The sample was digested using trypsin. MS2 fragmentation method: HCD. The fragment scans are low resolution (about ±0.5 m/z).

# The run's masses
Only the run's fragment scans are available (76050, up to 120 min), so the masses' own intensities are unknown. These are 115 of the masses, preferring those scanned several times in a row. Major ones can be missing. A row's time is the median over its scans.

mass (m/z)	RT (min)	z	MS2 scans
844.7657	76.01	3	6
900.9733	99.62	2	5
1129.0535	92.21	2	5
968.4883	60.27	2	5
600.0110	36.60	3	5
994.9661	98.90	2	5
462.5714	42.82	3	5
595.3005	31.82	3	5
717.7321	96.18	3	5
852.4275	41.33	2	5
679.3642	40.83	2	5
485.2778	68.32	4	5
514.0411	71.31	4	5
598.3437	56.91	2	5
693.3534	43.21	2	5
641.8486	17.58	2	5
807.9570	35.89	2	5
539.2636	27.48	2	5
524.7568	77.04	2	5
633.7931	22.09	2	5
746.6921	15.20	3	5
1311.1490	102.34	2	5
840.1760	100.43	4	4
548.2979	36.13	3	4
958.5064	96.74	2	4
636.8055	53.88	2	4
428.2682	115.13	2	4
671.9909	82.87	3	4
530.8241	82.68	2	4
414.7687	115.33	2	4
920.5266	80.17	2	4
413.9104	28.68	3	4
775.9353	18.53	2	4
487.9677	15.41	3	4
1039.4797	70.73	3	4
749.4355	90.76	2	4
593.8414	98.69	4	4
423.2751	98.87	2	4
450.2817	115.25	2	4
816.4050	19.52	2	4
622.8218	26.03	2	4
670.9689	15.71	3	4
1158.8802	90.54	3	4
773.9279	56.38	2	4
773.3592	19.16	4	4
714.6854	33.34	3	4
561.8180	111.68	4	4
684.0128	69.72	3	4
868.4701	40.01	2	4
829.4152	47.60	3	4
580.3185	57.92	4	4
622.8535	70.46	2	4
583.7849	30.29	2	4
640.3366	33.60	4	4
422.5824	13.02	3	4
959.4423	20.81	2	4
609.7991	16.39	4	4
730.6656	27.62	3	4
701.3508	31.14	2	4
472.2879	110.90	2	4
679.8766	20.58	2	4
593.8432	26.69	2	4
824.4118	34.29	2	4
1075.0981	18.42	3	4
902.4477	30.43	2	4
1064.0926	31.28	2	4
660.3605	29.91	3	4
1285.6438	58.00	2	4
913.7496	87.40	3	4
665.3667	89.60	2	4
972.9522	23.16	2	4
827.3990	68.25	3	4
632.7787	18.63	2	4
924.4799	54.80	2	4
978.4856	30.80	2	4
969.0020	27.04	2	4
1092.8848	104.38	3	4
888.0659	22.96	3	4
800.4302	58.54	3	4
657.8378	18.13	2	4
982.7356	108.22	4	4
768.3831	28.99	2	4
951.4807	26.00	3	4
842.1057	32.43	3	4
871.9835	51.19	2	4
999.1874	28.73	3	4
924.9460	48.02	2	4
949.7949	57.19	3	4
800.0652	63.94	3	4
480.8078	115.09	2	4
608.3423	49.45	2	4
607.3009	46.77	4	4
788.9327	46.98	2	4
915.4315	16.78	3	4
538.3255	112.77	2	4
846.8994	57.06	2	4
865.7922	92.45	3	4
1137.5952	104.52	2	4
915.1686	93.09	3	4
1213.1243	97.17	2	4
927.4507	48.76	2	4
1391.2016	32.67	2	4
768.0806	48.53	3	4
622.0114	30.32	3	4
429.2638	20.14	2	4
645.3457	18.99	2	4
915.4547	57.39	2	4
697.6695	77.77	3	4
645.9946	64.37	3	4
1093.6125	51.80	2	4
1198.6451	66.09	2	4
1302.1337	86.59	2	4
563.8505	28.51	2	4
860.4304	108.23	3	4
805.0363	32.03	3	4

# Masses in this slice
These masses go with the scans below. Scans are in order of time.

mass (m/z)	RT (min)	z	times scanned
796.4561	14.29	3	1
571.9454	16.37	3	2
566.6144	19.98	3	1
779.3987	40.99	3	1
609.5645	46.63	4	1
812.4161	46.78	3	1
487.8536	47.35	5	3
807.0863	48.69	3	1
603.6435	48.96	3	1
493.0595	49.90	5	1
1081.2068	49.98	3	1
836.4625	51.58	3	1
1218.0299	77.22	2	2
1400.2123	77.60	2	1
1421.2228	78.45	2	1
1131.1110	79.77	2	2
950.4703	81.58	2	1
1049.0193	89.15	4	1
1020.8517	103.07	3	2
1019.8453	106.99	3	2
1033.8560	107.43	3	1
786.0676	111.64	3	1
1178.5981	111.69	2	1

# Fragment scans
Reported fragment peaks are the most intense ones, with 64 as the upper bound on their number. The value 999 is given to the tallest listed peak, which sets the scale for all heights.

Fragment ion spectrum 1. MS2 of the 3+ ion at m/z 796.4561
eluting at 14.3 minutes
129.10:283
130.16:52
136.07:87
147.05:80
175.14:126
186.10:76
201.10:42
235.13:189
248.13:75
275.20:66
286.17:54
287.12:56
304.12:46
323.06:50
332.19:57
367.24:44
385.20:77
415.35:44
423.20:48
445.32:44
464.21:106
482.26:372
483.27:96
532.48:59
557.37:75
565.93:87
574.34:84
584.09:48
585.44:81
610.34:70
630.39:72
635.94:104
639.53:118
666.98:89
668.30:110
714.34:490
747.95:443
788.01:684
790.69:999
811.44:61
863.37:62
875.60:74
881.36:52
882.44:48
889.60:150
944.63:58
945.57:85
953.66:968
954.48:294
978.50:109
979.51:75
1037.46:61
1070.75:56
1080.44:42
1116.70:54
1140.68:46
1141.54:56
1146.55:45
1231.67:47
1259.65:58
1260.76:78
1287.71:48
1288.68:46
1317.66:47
Peak identities:
147.05,y1 +K
248.13,y2 +T
385.20,y3 +H
482.26,y4 +P
610.34,y5 +K
881.36,y8 +GTI
978.50,y9 +P
788.01,y15++
286.17,b2 +RE
889.60,b16++
953.66,b17++ +K
635.94,b17+++
668.30,b18+++ +P
1070.75,b19++ +H
714.34,b19+++
747.95,b20+++ +T
367.24,y3-H2O
863.37,y8-H2O
1080.44,b9-NH3
129.10,a1 or y1-H2O
464.21,y4-H2O or y13+++
790.69,precursor-H2O+++
483.27,y4 isotope
979.51,y9 isotope
Shortlist:
  REEIERGQVLAKPGTIKPHTK (0.99)

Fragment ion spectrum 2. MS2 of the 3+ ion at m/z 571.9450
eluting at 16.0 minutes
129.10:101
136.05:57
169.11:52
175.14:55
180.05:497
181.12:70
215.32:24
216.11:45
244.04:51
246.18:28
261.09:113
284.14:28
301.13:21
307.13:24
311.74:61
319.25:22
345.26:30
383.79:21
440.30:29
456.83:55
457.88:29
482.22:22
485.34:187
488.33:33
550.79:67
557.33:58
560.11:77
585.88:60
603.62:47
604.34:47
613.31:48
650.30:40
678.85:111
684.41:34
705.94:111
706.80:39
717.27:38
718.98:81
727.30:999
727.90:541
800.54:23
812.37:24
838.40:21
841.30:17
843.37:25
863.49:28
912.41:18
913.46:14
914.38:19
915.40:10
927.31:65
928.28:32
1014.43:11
Peak identities:
175.14,y1 +R
246.18,y2 +A
613.31,y5 +NPR
912.41,y8 +VAE
456.83,y8++
585.88,y10++ +EE
650.30,y11++ +E
678.85,y12++ +G
727.30,y13++ +P
485.34,y13+++
261.09,b2 +LM(ox)
180.05,b3++ +P
482.22,y4-NH3
Shortlist:
  LM(ox)PGEEEVAENPRAR (0.99)

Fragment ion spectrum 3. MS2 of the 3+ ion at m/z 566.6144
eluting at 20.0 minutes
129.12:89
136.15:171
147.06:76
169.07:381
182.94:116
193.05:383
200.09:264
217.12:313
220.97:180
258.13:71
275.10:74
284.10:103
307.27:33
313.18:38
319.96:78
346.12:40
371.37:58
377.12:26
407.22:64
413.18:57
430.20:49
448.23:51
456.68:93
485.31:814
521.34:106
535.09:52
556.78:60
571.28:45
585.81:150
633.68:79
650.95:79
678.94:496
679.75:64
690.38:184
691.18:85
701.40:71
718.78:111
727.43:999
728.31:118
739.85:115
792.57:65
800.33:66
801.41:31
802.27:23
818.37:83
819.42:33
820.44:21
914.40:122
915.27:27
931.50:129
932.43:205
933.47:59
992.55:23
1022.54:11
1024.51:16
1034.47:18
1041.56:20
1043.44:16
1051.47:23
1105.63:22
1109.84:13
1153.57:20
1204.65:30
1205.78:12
Against scan 2, this peptide measures about 15.99 Da lighter. The peaks in common include that scan's y8++, y10++, y12++, y13++ and y13+++.
Peak identities:
307.27,y5++
407.22,y7++ +AE
456.68,y8++ +V
1041.56,y9 +E
521.34,y9++
585.81,y10++ +E
678.94,y12++ +GE
727.43,y13++ +P
485.31,y13+++
200.09,b4++
1153.57,y10-NH3
217.12,a2
Shortlist:
  LMPGEEEVAENPRAR (0.99)

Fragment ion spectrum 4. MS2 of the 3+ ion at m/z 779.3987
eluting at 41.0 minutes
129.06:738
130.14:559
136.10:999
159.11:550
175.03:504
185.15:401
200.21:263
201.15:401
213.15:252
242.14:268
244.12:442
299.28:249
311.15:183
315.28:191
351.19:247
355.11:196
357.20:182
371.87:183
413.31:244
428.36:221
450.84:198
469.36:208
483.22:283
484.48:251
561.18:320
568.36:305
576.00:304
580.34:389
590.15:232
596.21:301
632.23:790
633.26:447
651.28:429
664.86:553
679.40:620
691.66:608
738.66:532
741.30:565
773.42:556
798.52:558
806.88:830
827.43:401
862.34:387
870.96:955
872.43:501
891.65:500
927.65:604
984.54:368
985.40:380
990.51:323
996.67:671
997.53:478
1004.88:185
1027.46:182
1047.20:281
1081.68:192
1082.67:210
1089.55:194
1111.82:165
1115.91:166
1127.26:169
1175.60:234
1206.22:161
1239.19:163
Peak identities:
175.03,y1 +R
664.86,y11++
738.66,y12++ +F
806.88,y13++ +H
870.96,y14++ +Q
927.65,y15++ +I
984.54,y16++ +N
185.15,b3++ +(pyro)-QKE
483.22,b4 +N
242.14,b4++
596.21,b5 +I
1081.68,b18++
351.19,b3-H2O
990.51,b8-H2O
773.42,precursor-H2O+++
Shortlist:
  (pyro)-QKENIQHFQAEEEANLLRR (0.99)

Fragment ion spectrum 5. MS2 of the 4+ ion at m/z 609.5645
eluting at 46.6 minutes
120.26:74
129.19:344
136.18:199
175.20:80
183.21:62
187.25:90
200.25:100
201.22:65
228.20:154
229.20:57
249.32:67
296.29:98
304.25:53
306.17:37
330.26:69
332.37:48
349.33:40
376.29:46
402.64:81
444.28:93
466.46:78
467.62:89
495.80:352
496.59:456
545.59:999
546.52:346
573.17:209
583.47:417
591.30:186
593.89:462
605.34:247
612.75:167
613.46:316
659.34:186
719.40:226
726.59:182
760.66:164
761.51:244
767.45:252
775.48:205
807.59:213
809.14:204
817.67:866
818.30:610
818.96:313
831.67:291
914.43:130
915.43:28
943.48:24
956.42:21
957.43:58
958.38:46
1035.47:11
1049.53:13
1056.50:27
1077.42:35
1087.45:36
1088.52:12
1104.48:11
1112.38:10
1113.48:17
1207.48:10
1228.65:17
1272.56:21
Peak identities:
332.37,y3 +KGK
349.33,y6++ +HVE
943.48,y8 +VM(ox)
1056.50,y9 +L
1113.48,y10 +G
1228.65,y11 +D
760.66,y20+++
591.30,b5
296.29,b5++
719.40,b6 +K
466.46,b8++ +PD
1207.48,b10 +YL
187.25,y2-NH3
1077.42,b9-NH3
129.19,a1 or y1-H2O
444.28,b4 or y4-NH3
573.17,y15+++ or b5-H2O
605.34,precursor-H2O++++
120.26,imm. F
136.18,imm. Y
Shortlist:
  RDATFKPDYLDGLVM(ox)HVEKGK (0.99)

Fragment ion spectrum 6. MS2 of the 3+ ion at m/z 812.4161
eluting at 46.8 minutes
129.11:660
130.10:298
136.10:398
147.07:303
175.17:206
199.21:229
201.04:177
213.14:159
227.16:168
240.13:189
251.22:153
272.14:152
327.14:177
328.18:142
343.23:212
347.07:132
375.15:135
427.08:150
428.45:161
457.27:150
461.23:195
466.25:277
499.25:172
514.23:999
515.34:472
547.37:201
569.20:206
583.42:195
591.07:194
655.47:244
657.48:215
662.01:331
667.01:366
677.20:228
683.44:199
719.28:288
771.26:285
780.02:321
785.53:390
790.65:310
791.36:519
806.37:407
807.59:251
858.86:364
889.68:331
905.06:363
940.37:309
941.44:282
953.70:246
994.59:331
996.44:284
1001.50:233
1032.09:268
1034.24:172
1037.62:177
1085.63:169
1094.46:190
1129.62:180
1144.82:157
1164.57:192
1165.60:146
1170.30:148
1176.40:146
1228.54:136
The same neutral mass as scan 5, at another charge and at about the same time. Shared peaks include scan 5's b6, b8++ and y11.
Peak identities:
147.07,y1 +K
461.23,y4 +EKG
1228.54,y11
858.86,y15++
996.44,y17++ +FK
272.14,b2 +RD
343.23,b3 +A
719.28,b6 +TFK
466.25,b8++ +PD
1094.46,b9 +Y
662.01,b11++ +LD
129.11,a1 or y1-H2O
806.37,precursor-H2O+++
136.10,imm. Y
Shortlist:
  RDATFKPDYLDGLVM(ox)HVEKGK (0.99)

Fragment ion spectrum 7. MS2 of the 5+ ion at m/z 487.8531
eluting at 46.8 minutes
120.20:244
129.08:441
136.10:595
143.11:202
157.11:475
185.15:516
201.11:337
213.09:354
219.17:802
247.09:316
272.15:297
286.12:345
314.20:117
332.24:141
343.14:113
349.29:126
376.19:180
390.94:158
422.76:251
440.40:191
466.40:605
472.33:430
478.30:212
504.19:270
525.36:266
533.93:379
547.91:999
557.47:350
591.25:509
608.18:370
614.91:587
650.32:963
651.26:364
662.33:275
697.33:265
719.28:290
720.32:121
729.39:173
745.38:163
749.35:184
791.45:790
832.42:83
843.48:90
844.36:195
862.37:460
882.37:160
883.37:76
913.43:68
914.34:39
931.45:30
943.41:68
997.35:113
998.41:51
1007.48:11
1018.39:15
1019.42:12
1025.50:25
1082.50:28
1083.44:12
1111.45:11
The same neutral mass as scan 5, in a different charge state and at about the same time. Recurring here: that scan's b5, b6, b8++, y3, y6++ and y8.
Peak identities:
332.24,y3 +KGK
697.33,y6 +HVE
349.29,y6++
844.36,y7 +M(ox)
422.76,y7++
943.41,y8 +V
472.33,y8++
557.47,y10++ +GL
614.91,y11++ +D
1082.50,y19++
272.15,b2 +RD
343.14,b3 +A
591.25,b5 +TF
719.28,b6 +K
931.45,b8 +PD
466.40,b8++
547.91,b9++ +Y
314.20,y3-H2O
913.43,b8-H2O
129.08,a1 or y1-H2O
120.20,imm. F
136.10,imm. Y
720.32,b6 isotope
914.34,b8-H2O isotope
Shortlist:
  RDATFKPDYLDGLVM(ox)HVEKGK (0.99)

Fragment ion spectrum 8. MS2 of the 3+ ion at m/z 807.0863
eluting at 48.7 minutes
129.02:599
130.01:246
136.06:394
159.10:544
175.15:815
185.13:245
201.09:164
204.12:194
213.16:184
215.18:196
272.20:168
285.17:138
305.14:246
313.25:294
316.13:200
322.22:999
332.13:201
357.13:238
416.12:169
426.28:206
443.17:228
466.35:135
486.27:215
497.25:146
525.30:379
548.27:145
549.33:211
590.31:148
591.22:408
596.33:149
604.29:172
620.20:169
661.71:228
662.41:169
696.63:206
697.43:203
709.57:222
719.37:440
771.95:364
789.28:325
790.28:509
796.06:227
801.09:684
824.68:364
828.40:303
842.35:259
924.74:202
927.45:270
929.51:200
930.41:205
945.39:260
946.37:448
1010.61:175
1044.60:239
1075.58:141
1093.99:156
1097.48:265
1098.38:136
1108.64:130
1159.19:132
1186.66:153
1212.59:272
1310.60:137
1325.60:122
Relative to scan 6, the neutral mass is about 15.99 Da lighter. Shared peaks include scan 6's b2, b6, b8++ and b11++. Moved by the same mass: scan 6's y11 to 1212.59.
Peak identities:
204.12,y2 +GK
332.13,y3 +K
828.40,y7
927.45,y8 +V
1097.48,y10 +GL
549.33,y10++
1212.59,y11 +D
1325.60,y12 +L
272.20,b2 +RD
591.22,b5 +ATF
719.37,b6 +K
466.35,b8++ +PD
548.27,b9++ +Y
604.29,b10++ +L
661.71,b11++ +D
930.41,b16++
1044.60,b18++ +VE
1108.64,b19++ +K
443.17,y4-H2O
129.02,a1 or y1-H2O
801.09,precursor-H2O+++
136.06,imm. Y
1098.38,y10 isotope
Shortlist:
  RDATFKPDYLDGLVMHVEKGK (0.99)

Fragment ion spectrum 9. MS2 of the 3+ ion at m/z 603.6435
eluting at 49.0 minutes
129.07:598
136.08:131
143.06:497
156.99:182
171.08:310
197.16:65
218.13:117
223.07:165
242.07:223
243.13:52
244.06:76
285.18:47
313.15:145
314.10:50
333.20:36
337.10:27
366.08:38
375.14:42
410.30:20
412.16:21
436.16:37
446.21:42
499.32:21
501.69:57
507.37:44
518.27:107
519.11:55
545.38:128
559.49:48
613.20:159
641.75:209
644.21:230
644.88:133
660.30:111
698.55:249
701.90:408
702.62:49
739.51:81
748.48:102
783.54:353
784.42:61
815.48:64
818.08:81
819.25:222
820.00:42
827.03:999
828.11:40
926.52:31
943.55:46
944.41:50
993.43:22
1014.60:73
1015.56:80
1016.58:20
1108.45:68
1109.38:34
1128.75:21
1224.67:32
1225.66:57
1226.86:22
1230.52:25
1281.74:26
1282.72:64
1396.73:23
Peak identities:
375.14,y3 +ISR
446.21,y4 +A
545.38,y5 +V
660.30,y6 +D
501.69,y9++ +RSV
559.49,y10++ +D
1230.52,y11 +L
644.21,y12++ +G
701.90,y13++ +D
783.54,y14++ +Y
827.03,y15++ +S
156.99,b2 +GV
129.07,a2
818.08,b16++ or y15-H2O++
136.08,imm. Y
Shortlist:
  GVSYDGLDRSVDVAISR (0.99)

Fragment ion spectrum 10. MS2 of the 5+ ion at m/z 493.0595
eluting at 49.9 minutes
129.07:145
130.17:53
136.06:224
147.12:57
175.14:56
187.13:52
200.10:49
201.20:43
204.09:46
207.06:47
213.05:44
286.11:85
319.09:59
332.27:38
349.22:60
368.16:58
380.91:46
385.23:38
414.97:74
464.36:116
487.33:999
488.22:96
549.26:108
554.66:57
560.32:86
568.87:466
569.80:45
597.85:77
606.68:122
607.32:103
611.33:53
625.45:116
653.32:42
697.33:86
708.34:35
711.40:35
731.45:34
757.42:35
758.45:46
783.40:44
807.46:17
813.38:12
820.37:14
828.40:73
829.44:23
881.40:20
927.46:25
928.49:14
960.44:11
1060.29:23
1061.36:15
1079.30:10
Peak identities:
147.12,y1 +K
204.09,y2 +G
332.27,y3 +K
560.32,y5 +VE
697.33,y6 +H
349.22,y6++
828.40,y7 +M
927.46,y8 +V
464.36,y8++
549.26,y10++ +GL
606.68,y11++ +D
1060.29,y18++
487.33,b8++
568.87,b9++ +Y
625.45,b10++ +L
711.40,b12++ +DG
187.13,y2-NH3
129.07,a1 or y1-H2O
136.06,imm. Y
829.44,y7 isotope
928.49,y8 isotope
Shortlist:
  RDATFK(ac)PDYLDGLVMHVEKGK (0.25)
  (ac)-RDATFKPDYLDGLVMHVEKGK (0.15)
  other (0.60)
Same sequence; the site is what is uncertain.

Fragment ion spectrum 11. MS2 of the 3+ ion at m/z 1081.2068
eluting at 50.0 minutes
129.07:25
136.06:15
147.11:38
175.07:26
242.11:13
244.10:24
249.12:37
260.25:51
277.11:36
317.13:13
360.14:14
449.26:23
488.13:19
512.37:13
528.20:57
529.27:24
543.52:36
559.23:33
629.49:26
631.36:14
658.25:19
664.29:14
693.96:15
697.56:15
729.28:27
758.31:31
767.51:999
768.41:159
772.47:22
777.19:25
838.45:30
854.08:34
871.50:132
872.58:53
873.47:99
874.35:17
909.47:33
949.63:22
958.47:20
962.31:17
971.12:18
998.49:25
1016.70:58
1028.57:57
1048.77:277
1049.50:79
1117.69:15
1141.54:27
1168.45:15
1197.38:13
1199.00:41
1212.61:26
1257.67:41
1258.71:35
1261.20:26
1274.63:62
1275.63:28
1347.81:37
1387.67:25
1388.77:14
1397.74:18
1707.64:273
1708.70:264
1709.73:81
Peak identities:
175.07,y1 +R
559.23,y5
729.28,y7 +AV
1028.57,y10 +NNA
1141.54,y11 +L
1212.61,y12 +A
1397.74,y14 +GQ
129.07,b2 +AG
512.37,b5 +QRV
838.45,b8 +NVI
909.47,b9 +A
Shortlist:
  AGQRVNVIASGDGFSANAEGQALNNAAVAQNAR (0.90)

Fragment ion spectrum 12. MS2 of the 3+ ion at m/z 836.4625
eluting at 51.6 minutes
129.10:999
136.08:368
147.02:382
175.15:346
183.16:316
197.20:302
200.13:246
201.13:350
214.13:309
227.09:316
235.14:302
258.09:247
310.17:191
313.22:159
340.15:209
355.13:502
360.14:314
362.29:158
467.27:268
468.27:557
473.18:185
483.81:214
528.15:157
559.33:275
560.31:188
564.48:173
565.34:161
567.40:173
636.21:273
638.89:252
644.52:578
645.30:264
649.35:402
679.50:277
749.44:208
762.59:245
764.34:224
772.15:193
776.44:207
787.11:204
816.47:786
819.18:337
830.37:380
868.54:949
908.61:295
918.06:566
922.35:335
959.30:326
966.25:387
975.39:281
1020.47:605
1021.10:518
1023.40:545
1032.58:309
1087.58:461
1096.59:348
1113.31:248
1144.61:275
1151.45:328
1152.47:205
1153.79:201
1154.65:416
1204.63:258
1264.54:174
Peak identities:
175.15,y1 +R
360.14,y4 +GGA
473.18,y5 +I
922.35,y10
1023.40,y11 +T
1151.45,y12 +Q
1264.54,y13 +I
1020.47,y21++
340.15,b3 +LPE
468.27,b4 +Q
749.44,b7 +PLA
567.40,y12-H2O++
183.16,a2
830.37,precursor-H2O+++
1152.47,y12 isotope
Shortlist:
  LPEQPLAGKPVLIQTSSM(ox)GAIGGAR (0.99)

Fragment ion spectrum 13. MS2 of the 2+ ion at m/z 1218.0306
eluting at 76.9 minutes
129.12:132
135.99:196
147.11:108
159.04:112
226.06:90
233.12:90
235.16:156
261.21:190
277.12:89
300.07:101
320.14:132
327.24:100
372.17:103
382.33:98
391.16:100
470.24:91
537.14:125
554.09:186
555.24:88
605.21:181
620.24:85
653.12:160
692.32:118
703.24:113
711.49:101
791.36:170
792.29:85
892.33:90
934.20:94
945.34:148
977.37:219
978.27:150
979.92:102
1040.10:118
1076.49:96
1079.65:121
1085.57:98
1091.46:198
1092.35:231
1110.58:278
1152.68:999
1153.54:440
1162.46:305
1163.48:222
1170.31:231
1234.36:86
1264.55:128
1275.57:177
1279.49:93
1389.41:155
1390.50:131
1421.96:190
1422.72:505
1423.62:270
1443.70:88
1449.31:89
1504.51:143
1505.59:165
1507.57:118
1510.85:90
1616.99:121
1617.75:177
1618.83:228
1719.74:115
Peak identities:
320.14,y3 +ATE
605.21,y5 +RE
791.36,y6 +W
977.37,y8 +GE
1091.46,y9 +N
1162.46,y10 +A
1275.57,y11 +L
1504.51,y13 +DN
1617.75,y14 +L
235.16,b2 +YA
554.09,b5 +M(ox)GD
159.04,imm. W
555.24,b5 isotope
792.29,y6 isotope
978.27,y8 isotope
1163.48,y10 isotope
1505.59,y13 isotope
Shortlist:
  YAM(ox)GDYTLDNLANGEWREATE (0.99)

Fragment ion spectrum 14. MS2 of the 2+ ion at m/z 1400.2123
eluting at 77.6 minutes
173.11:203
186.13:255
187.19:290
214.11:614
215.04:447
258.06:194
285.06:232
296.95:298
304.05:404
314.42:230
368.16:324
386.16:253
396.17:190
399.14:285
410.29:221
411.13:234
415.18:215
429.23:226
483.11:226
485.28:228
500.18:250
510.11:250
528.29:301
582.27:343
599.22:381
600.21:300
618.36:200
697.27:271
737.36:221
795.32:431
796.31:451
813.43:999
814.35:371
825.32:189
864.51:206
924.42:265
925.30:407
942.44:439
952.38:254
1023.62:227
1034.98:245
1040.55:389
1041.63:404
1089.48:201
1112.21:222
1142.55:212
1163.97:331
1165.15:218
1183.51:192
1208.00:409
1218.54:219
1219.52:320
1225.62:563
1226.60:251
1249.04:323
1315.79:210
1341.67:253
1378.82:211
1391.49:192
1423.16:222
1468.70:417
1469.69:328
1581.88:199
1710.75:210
Peak identities:
304.05,y3 +TAI
1040.55,y11
1225.62,y13 +GQ
1468.70,y15 +QD
1581.88,y16 +I
1710.75,y17 +E
415.18,b4
813.43,b8
942.44,b9 +E
1089.48,b10 +F
1218.54,b11 +E
386.16,y4-NH3
500.18,y5-NH3
1023.62,y11-NH3
582.27,b6-H2O
697.27,b7-NH3
795.32,b8-H2O
796.31,b8-NH3
924.42,b9-H2O
925.30,b9-NH3
187.19,a2
258.06,a3
814.35,b8 isotope
1226.60,y13 isotope
1469.69,y15 isotope
Shortlist:
  TLAEGQNVEFEIQDGQKGPAAVNVTAI (0.90)

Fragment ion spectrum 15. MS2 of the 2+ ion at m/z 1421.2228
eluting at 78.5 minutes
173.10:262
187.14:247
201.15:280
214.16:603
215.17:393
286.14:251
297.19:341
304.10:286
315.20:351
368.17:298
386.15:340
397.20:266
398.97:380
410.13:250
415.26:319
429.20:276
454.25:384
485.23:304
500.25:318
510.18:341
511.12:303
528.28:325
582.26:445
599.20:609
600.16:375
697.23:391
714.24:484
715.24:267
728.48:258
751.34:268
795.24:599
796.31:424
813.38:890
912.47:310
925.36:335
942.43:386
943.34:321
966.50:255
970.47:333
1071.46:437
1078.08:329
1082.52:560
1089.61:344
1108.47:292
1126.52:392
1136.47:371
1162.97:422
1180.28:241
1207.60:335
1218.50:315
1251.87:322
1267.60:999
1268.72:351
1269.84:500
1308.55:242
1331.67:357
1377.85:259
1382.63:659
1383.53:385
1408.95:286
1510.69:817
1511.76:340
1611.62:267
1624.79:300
Peak identities: none
Shortlist: no peptide assigned

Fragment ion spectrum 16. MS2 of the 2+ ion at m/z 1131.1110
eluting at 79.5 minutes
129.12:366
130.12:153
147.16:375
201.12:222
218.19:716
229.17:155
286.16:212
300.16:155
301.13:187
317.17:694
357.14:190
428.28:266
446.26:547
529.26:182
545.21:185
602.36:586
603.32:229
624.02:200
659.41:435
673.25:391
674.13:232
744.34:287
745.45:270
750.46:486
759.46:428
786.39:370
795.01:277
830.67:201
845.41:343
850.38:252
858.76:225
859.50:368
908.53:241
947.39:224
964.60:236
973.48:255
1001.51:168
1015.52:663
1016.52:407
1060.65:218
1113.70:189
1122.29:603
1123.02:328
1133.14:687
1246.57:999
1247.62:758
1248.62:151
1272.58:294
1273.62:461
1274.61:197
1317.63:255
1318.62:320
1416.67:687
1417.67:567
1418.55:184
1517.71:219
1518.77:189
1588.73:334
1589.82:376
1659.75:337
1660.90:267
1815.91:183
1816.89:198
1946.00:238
Peak identities:
147.16,y1 +K
218.19,y2 +A
317.17,y3 +V
446.26,y4 +E
545.21,y5 +V
602.36,y6 +G
673.25,y7 +A
744.34,y8 +A
845.41,y9 +T
1015.52,y11 +AV
1001.51,y21++
947.39,b9
1060.65,b10 +I
1246.57,b12 +AD
624.02,b12++
1317.63,b13 +A
659.41,b13++
1416.67,b14 +V
1517.71,b15 +T
759.46,b15++
1588.73,b16 +A
795.01,b16++
1659.75,b17 +A
830.67,b17++
1815.91,b19 +GV
908.53,b19++
129.12,y1-H2O
201.12,y2-NH3
428.28,y4-H2O
301.13,b3-NH3
300.16,b3-H2O or y3-NH3
1122.29,precursor-H2O++
1123.02,precursor-NH3++
603.32,y6 isotope
1016.52,y11 isotope
1247.62,b12 isotope
1417.67,b14 isotope
1518.77,b15 isotope
1589.82,b16 isotope
1660.90,b17 isotope
1816.89,b19 isotope
Shortlist:
  LFGSIGTRDIADAVTAAGVEVAK (0.99)

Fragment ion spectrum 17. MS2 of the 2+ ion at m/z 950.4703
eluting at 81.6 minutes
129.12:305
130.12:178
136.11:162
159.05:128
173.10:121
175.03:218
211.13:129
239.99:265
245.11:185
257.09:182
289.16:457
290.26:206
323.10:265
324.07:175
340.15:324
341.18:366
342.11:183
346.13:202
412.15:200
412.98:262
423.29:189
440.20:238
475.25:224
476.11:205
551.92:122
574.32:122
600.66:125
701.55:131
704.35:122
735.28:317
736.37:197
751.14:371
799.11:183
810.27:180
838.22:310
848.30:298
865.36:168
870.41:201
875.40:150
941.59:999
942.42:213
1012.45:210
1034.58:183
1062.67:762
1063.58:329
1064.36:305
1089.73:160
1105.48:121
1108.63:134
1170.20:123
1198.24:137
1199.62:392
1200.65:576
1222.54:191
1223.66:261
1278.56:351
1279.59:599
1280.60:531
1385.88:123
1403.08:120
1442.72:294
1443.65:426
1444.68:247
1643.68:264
Peak identities:
175.03,y1 +R
346.13,y3 +NG
735.28,y6 +FIE
848.30,y7 +L
1062.67,y9 +LT
1199.62,y10 +H
1385.88,y11 +W
865.36,y14++ +DDN
838.22,b7
810.27,a7
475.25,y4 or y8++
941.59,precursor-H2O++
159.05,imm. W
736.37,y6 isotope
1063.58,y9 isotope
Shortlist:
  GIDDNWHLTLFIENGR (0.99)

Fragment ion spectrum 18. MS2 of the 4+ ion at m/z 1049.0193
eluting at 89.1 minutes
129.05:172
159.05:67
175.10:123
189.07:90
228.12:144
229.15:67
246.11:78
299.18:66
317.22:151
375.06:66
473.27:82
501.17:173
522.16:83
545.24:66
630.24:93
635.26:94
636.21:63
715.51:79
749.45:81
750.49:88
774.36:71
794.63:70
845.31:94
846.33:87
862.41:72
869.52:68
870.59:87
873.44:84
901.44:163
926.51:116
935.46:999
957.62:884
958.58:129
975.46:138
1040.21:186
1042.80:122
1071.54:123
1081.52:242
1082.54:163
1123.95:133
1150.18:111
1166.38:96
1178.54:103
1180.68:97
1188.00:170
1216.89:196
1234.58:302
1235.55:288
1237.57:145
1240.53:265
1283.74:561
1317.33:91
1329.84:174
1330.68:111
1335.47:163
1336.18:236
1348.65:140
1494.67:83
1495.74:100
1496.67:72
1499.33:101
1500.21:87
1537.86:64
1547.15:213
Peak identities:
175.10,y1 +R
473.27,y4 +VKA
845.31,y7 +EQD
1166.38,y10 +SYA
750.49,y13++ +DSM
1237.57,y22++
1547.15,y28++
1150.18,y31+++ +QVK
1216.89,y33+++ +SI
189.07,b2 +ST
545.24,b6
873.44,b9 +SIQ
1537.86,y28-H2O++
228.12,b3-H2O or y2-H2O
1234.58,y34-H2O+++ or b35-H2O+++
Shortlist:
  STGVEASIQVKPSYGLTDSEIASMIKDSMSYAEQDVKAR isolated at M+1 (0.90)

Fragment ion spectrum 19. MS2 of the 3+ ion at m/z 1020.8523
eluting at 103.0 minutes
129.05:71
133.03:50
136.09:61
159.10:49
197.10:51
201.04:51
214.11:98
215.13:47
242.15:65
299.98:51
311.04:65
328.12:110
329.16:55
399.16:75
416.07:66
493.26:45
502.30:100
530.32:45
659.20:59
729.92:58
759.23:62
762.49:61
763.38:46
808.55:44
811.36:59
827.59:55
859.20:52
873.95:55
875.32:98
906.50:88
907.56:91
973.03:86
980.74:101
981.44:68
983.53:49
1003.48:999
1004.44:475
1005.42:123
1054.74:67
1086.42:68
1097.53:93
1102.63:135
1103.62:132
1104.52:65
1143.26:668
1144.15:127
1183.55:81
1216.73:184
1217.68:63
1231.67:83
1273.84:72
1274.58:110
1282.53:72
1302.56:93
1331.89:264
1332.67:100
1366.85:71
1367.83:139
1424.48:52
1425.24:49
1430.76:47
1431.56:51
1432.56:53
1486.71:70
Peak identities:
762.49,y6
906.50,y8 +GS
1003.48,y9 +P
502.30,y9++
1102.63,y10 +V
1231.67,y11 +E
1302.56,y12 +A
1430.76,y13 +Q
907.56,y16++ +RQV
1143.26,y20++
1216.73,y21++ +F
1274.58,y22++ +D
1331.89,y23++ +D
1424.48,y25++ +NA
214.11,b2 +VN
328.12,b3 +N
399.16,b4 +A
197.10,b2-NH3
311.04,b3-NH3
759.23,b7-NH3
1097.53,b20-H2O++
1004.44,y9 isotope
1431.56,y13 isotope
Shortlist:
  VNNADDFPNLFRQVQAEVPGSPIFVMR (0.99)

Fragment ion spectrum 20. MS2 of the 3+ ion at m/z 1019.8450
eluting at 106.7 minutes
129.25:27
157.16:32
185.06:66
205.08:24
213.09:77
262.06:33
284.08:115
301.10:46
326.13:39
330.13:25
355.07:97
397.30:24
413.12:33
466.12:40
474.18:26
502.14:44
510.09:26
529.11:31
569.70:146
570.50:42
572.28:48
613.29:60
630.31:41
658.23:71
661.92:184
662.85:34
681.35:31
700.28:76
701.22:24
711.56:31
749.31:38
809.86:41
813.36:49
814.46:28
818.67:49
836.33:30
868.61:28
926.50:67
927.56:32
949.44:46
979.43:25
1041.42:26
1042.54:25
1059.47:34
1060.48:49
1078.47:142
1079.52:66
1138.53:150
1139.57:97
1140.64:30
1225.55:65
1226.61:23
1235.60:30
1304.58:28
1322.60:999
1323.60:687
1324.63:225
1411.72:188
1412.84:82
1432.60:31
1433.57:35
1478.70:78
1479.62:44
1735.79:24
Peak identities:
262.06,y2 +SR
205.08,y3++ +F
572.28,y4 +Y
700.28,y5 +Q
926.50,y7 +LI
1041.42,y8 +D
1138.53,y9 +P
569.70,y9++
1225.55,y10 +S
613.29,y10++
1322.60,y11 +P
661.92,y11++
1478.70,y13 +GV
749.31,b7
836.33,b8 +S
949.44,b9 +L
1078.47,b10 +E
681.35,b13++ +PDA
1432.60,b14 +A
1735.79,b17 +FGV
868.61,b17++
1304.58,y11-H2O
1060.48,b10-H2O
809.86,b16-H2O++
701.22,y5 isotope
927.56,y7 isotope
1079.52,b10 isotope
1139.57,y9 isotope
1226.61,y10 isotope
1323.60,y11 isotope
Shortlist:
  VGDKTTFSLEPDAAFGVPSPDLIQYFSR (0.99)

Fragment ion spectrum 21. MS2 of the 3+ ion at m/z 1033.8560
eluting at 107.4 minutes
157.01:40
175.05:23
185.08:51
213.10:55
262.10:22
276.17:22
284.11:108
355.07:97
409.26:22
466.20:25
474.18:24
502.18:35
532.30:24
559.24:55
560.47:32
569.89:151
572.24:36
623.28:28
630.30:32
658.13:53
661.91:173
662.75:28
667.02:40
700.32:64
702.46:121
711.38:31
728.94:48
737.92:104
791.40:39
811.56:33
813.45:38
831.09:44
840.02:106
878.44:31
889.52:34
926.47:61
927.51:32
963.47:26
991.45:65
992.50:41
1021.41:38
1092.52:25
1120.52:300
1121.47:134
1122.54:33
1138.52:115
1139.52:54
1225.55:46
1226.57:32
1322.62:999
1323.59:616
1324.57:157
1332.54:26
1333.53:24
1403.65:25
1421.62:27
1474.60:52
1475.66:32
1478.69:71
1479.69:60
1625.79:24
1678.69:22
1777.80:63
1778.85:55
Against scan 20, the neutral mass is about 42.03 Da heavier. Recurring here: scan 20's y5, y7, y9, y9++, y10, y11, y11++ and y13. Shifted by that mass, divided by the ion's charge: scan 20's b7 to 791.40, b8 to 878.44, b9 to 991.45, b10 to 1120.52, b13++ to 702.46.
Peak identities:
175.05,y1 +R
262.10,y2 +S
409.26,y3 +F
572.24,y4 +Y
700.32,y5 +Q
926.47,y7 +LI
1138.52,y9 +PD
569.89,y9++
1225.55,y10 +S
1322.62,y11 +P
661.91,y11++
1421.62,y12 +V
711.38,y12++
1478.69,y13 +G
1625.79,y14 +F
791.40,b7
878.44,b8 +S
991.45,b9 +L
1120.52,b10 +E
1332.54,b12 +PD
667.02,b12++
702.46,b13++ +A
1474.60,b14 +A
737.92,b14++
811.56,b15++ +F
1678.69,b16 +G
1777.80,b17 +V
889.52,b17++
728.94,b14-H2O++
963.47,a9
1092.52,a10
840.02,b16++ or y15-H2O++
927.51,y7 isotope
992.50,b9 isotope
1139.52,y9 isotope
1226.57,y10 isotope
1323.59,y11 isotope
1333.53,b12 isotope
1475.66,b14 isotope
1479.69,y13 isotope
1778.85,b17 isotope
Shortlist:
  VGDK(me3)TTFSLEPDAAFGVPSPDLIQYFSR (0.80)
  other (0.20)

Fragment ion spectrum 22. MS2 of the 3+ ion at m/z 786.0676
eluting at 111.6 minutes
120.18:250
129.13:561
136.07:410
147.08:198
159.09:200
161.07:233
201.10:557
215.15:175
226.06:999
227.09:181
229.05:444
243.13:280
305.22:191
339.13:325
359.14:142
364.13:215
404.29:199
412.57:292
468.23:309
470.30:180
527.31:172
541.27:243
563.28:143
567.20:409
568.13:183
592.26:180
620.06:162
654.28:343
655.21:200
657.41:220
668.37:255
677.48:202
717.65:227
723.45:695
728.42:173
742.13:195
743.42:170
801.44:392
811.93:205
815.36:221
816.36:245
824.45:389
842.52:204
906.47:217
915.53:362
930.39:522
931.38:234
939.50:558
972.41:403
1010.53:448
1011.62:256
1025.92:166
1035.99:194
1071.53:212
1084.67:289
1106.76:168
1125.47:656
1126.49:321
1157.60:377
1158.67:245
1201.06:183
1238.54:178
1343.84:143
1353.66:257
Peak identities:
147.08,y1 +K
305.22,y3 +SA
404.29,y4 +V
541.27,y5 +H
654.28,y6 +L
824.45,y8 +GI
939.50,y9 +D
470.30,y9++
1010.53,y10 +A
1125.47,y11 +D
563.28,y11++
1238.54,y12 +I
620.06,y12++
1353.66,y13 +D
677.48,y13++
801.44,y15++ +TF
915.53,y17++ +EV
972.41,y18++ +I
1035.99,y19++ +Q
1084.67,y20++ +P
723.45,y20+++
527.31,b5
129.13,y1-H2O
201.10,y2-NH3
668.37,y13-H2O++
906.47,y17-H2O++
161.07,a2
120.18,imm. F
1011.62,y10 isotope
1126.49,y11 isotope
Shortlist:
  GMPQIEVTFDIDADGILHVSAK (0.99)

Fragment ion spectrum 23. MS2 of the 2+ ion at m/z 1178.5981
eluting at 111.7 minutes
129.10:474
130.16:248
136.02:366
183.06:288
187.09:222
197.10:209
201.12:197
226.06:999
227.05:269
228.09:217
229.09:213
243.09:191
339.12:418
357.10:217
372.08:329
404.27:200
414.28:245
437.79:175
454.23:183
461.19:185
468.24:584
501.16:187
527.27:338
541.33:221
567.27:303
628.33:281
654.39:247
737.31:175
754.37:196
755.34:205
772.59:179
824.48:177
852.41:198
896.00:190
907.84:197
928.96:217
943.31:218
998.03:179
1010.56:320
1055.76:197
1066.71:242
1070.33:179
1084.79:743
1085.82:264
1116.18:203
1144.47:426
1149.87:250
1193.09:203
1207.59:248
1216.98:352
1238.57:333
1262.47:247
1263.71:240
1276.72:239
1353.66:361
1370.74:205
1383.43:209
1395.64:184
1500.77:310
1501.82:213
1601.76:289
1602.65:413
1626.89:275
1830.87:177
The same neutral mass as scan 22, at another charge and at about the same time. The peaks in common include that scan's y4, y5, y6, y8, y10, y12, y13 and y20++.
Peak identities:
404.27,y4
541.33,y5 +H
654.39,y6 +L
824.48,y8 +GI
1010.56,y10 +AD
1238.57,y12 +ID
1353.66,y13 +D
1500.77,y14 +F
1601.76,y15 +T
1084.79,y20++
414.28,b4
527.27,b5 +I
755.34,b7 +EV
129.10,y1-H2O
201.12,y2-NH3
737.31,b7-H2O
628.33,a6
1501.82,y14 isotope
Shortlist:
  GMPQIEVTFDIDADGILHVSAK (0.99)

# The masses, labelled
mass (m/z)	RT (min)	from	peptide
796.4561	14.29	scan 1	REEIERGQVLAKPGTIKPHTK
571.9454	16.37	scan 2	LM(ox)PGEEEVAENPRAR
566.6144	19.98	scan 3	LMPGEEEVAENPRAR
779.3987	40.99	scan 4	(pyro)-QKENIQHFQAEEEANLLRR
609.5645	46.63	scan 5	RDATFKPDYLDGLVM(ox)HVEKGK
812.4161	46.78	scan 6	RDATFKPDYLDGLVM(ox)HVEKGK
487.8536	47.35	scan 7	RDATFKPDYLDGLVM(ox)HVEKGK
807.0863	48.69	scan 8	RDATFKPDYLDGLVMHVEKGK
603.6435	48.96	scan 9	GVSYDGLDRSVDVAISR
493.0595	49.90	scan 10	RDATFK(ac)PDYLDGLVMHVEKGK (only a guess)
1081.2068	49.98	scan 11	AGQRVNVIASGDGFSANAEGQALNNAAVAQNAR
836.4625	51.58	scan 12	LPEQPLAGKPVLIQTSSM(ox)GAIGGAR
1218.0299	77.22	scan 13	YAM(ox)GDYTLDNLANGEWREATE
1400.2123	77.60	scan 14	TLAEGQNVEFEIQDGQKGPAAVNVTAI
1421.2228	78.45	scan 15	unknown
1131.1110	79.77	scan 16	LFGSIGTRDIADAVTAAGVEVAK
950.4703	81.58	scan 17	GIDDNWHLTLFIENGR
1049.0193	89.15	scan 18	STGVEASIQVKPSYGLTDSEIASMIKDSMSYAEQDVKAR isolated at M+1
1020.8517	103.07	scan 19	VNNADDFPNLFRQVQAEVPGSPIFVMR
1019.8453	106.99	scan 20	VGDKTTFSLEPDAAFGVPSPDLIQYFSR
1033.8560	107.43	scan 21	VGDK(me3)TTFSLEPDAAFGVPSPDLIQYFSR (uncertain)
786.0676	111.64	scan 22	GMPQIEVTFDIDADGILHVSAK
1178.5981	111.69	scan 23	GMPQIEVTFDIDADGILHVSAK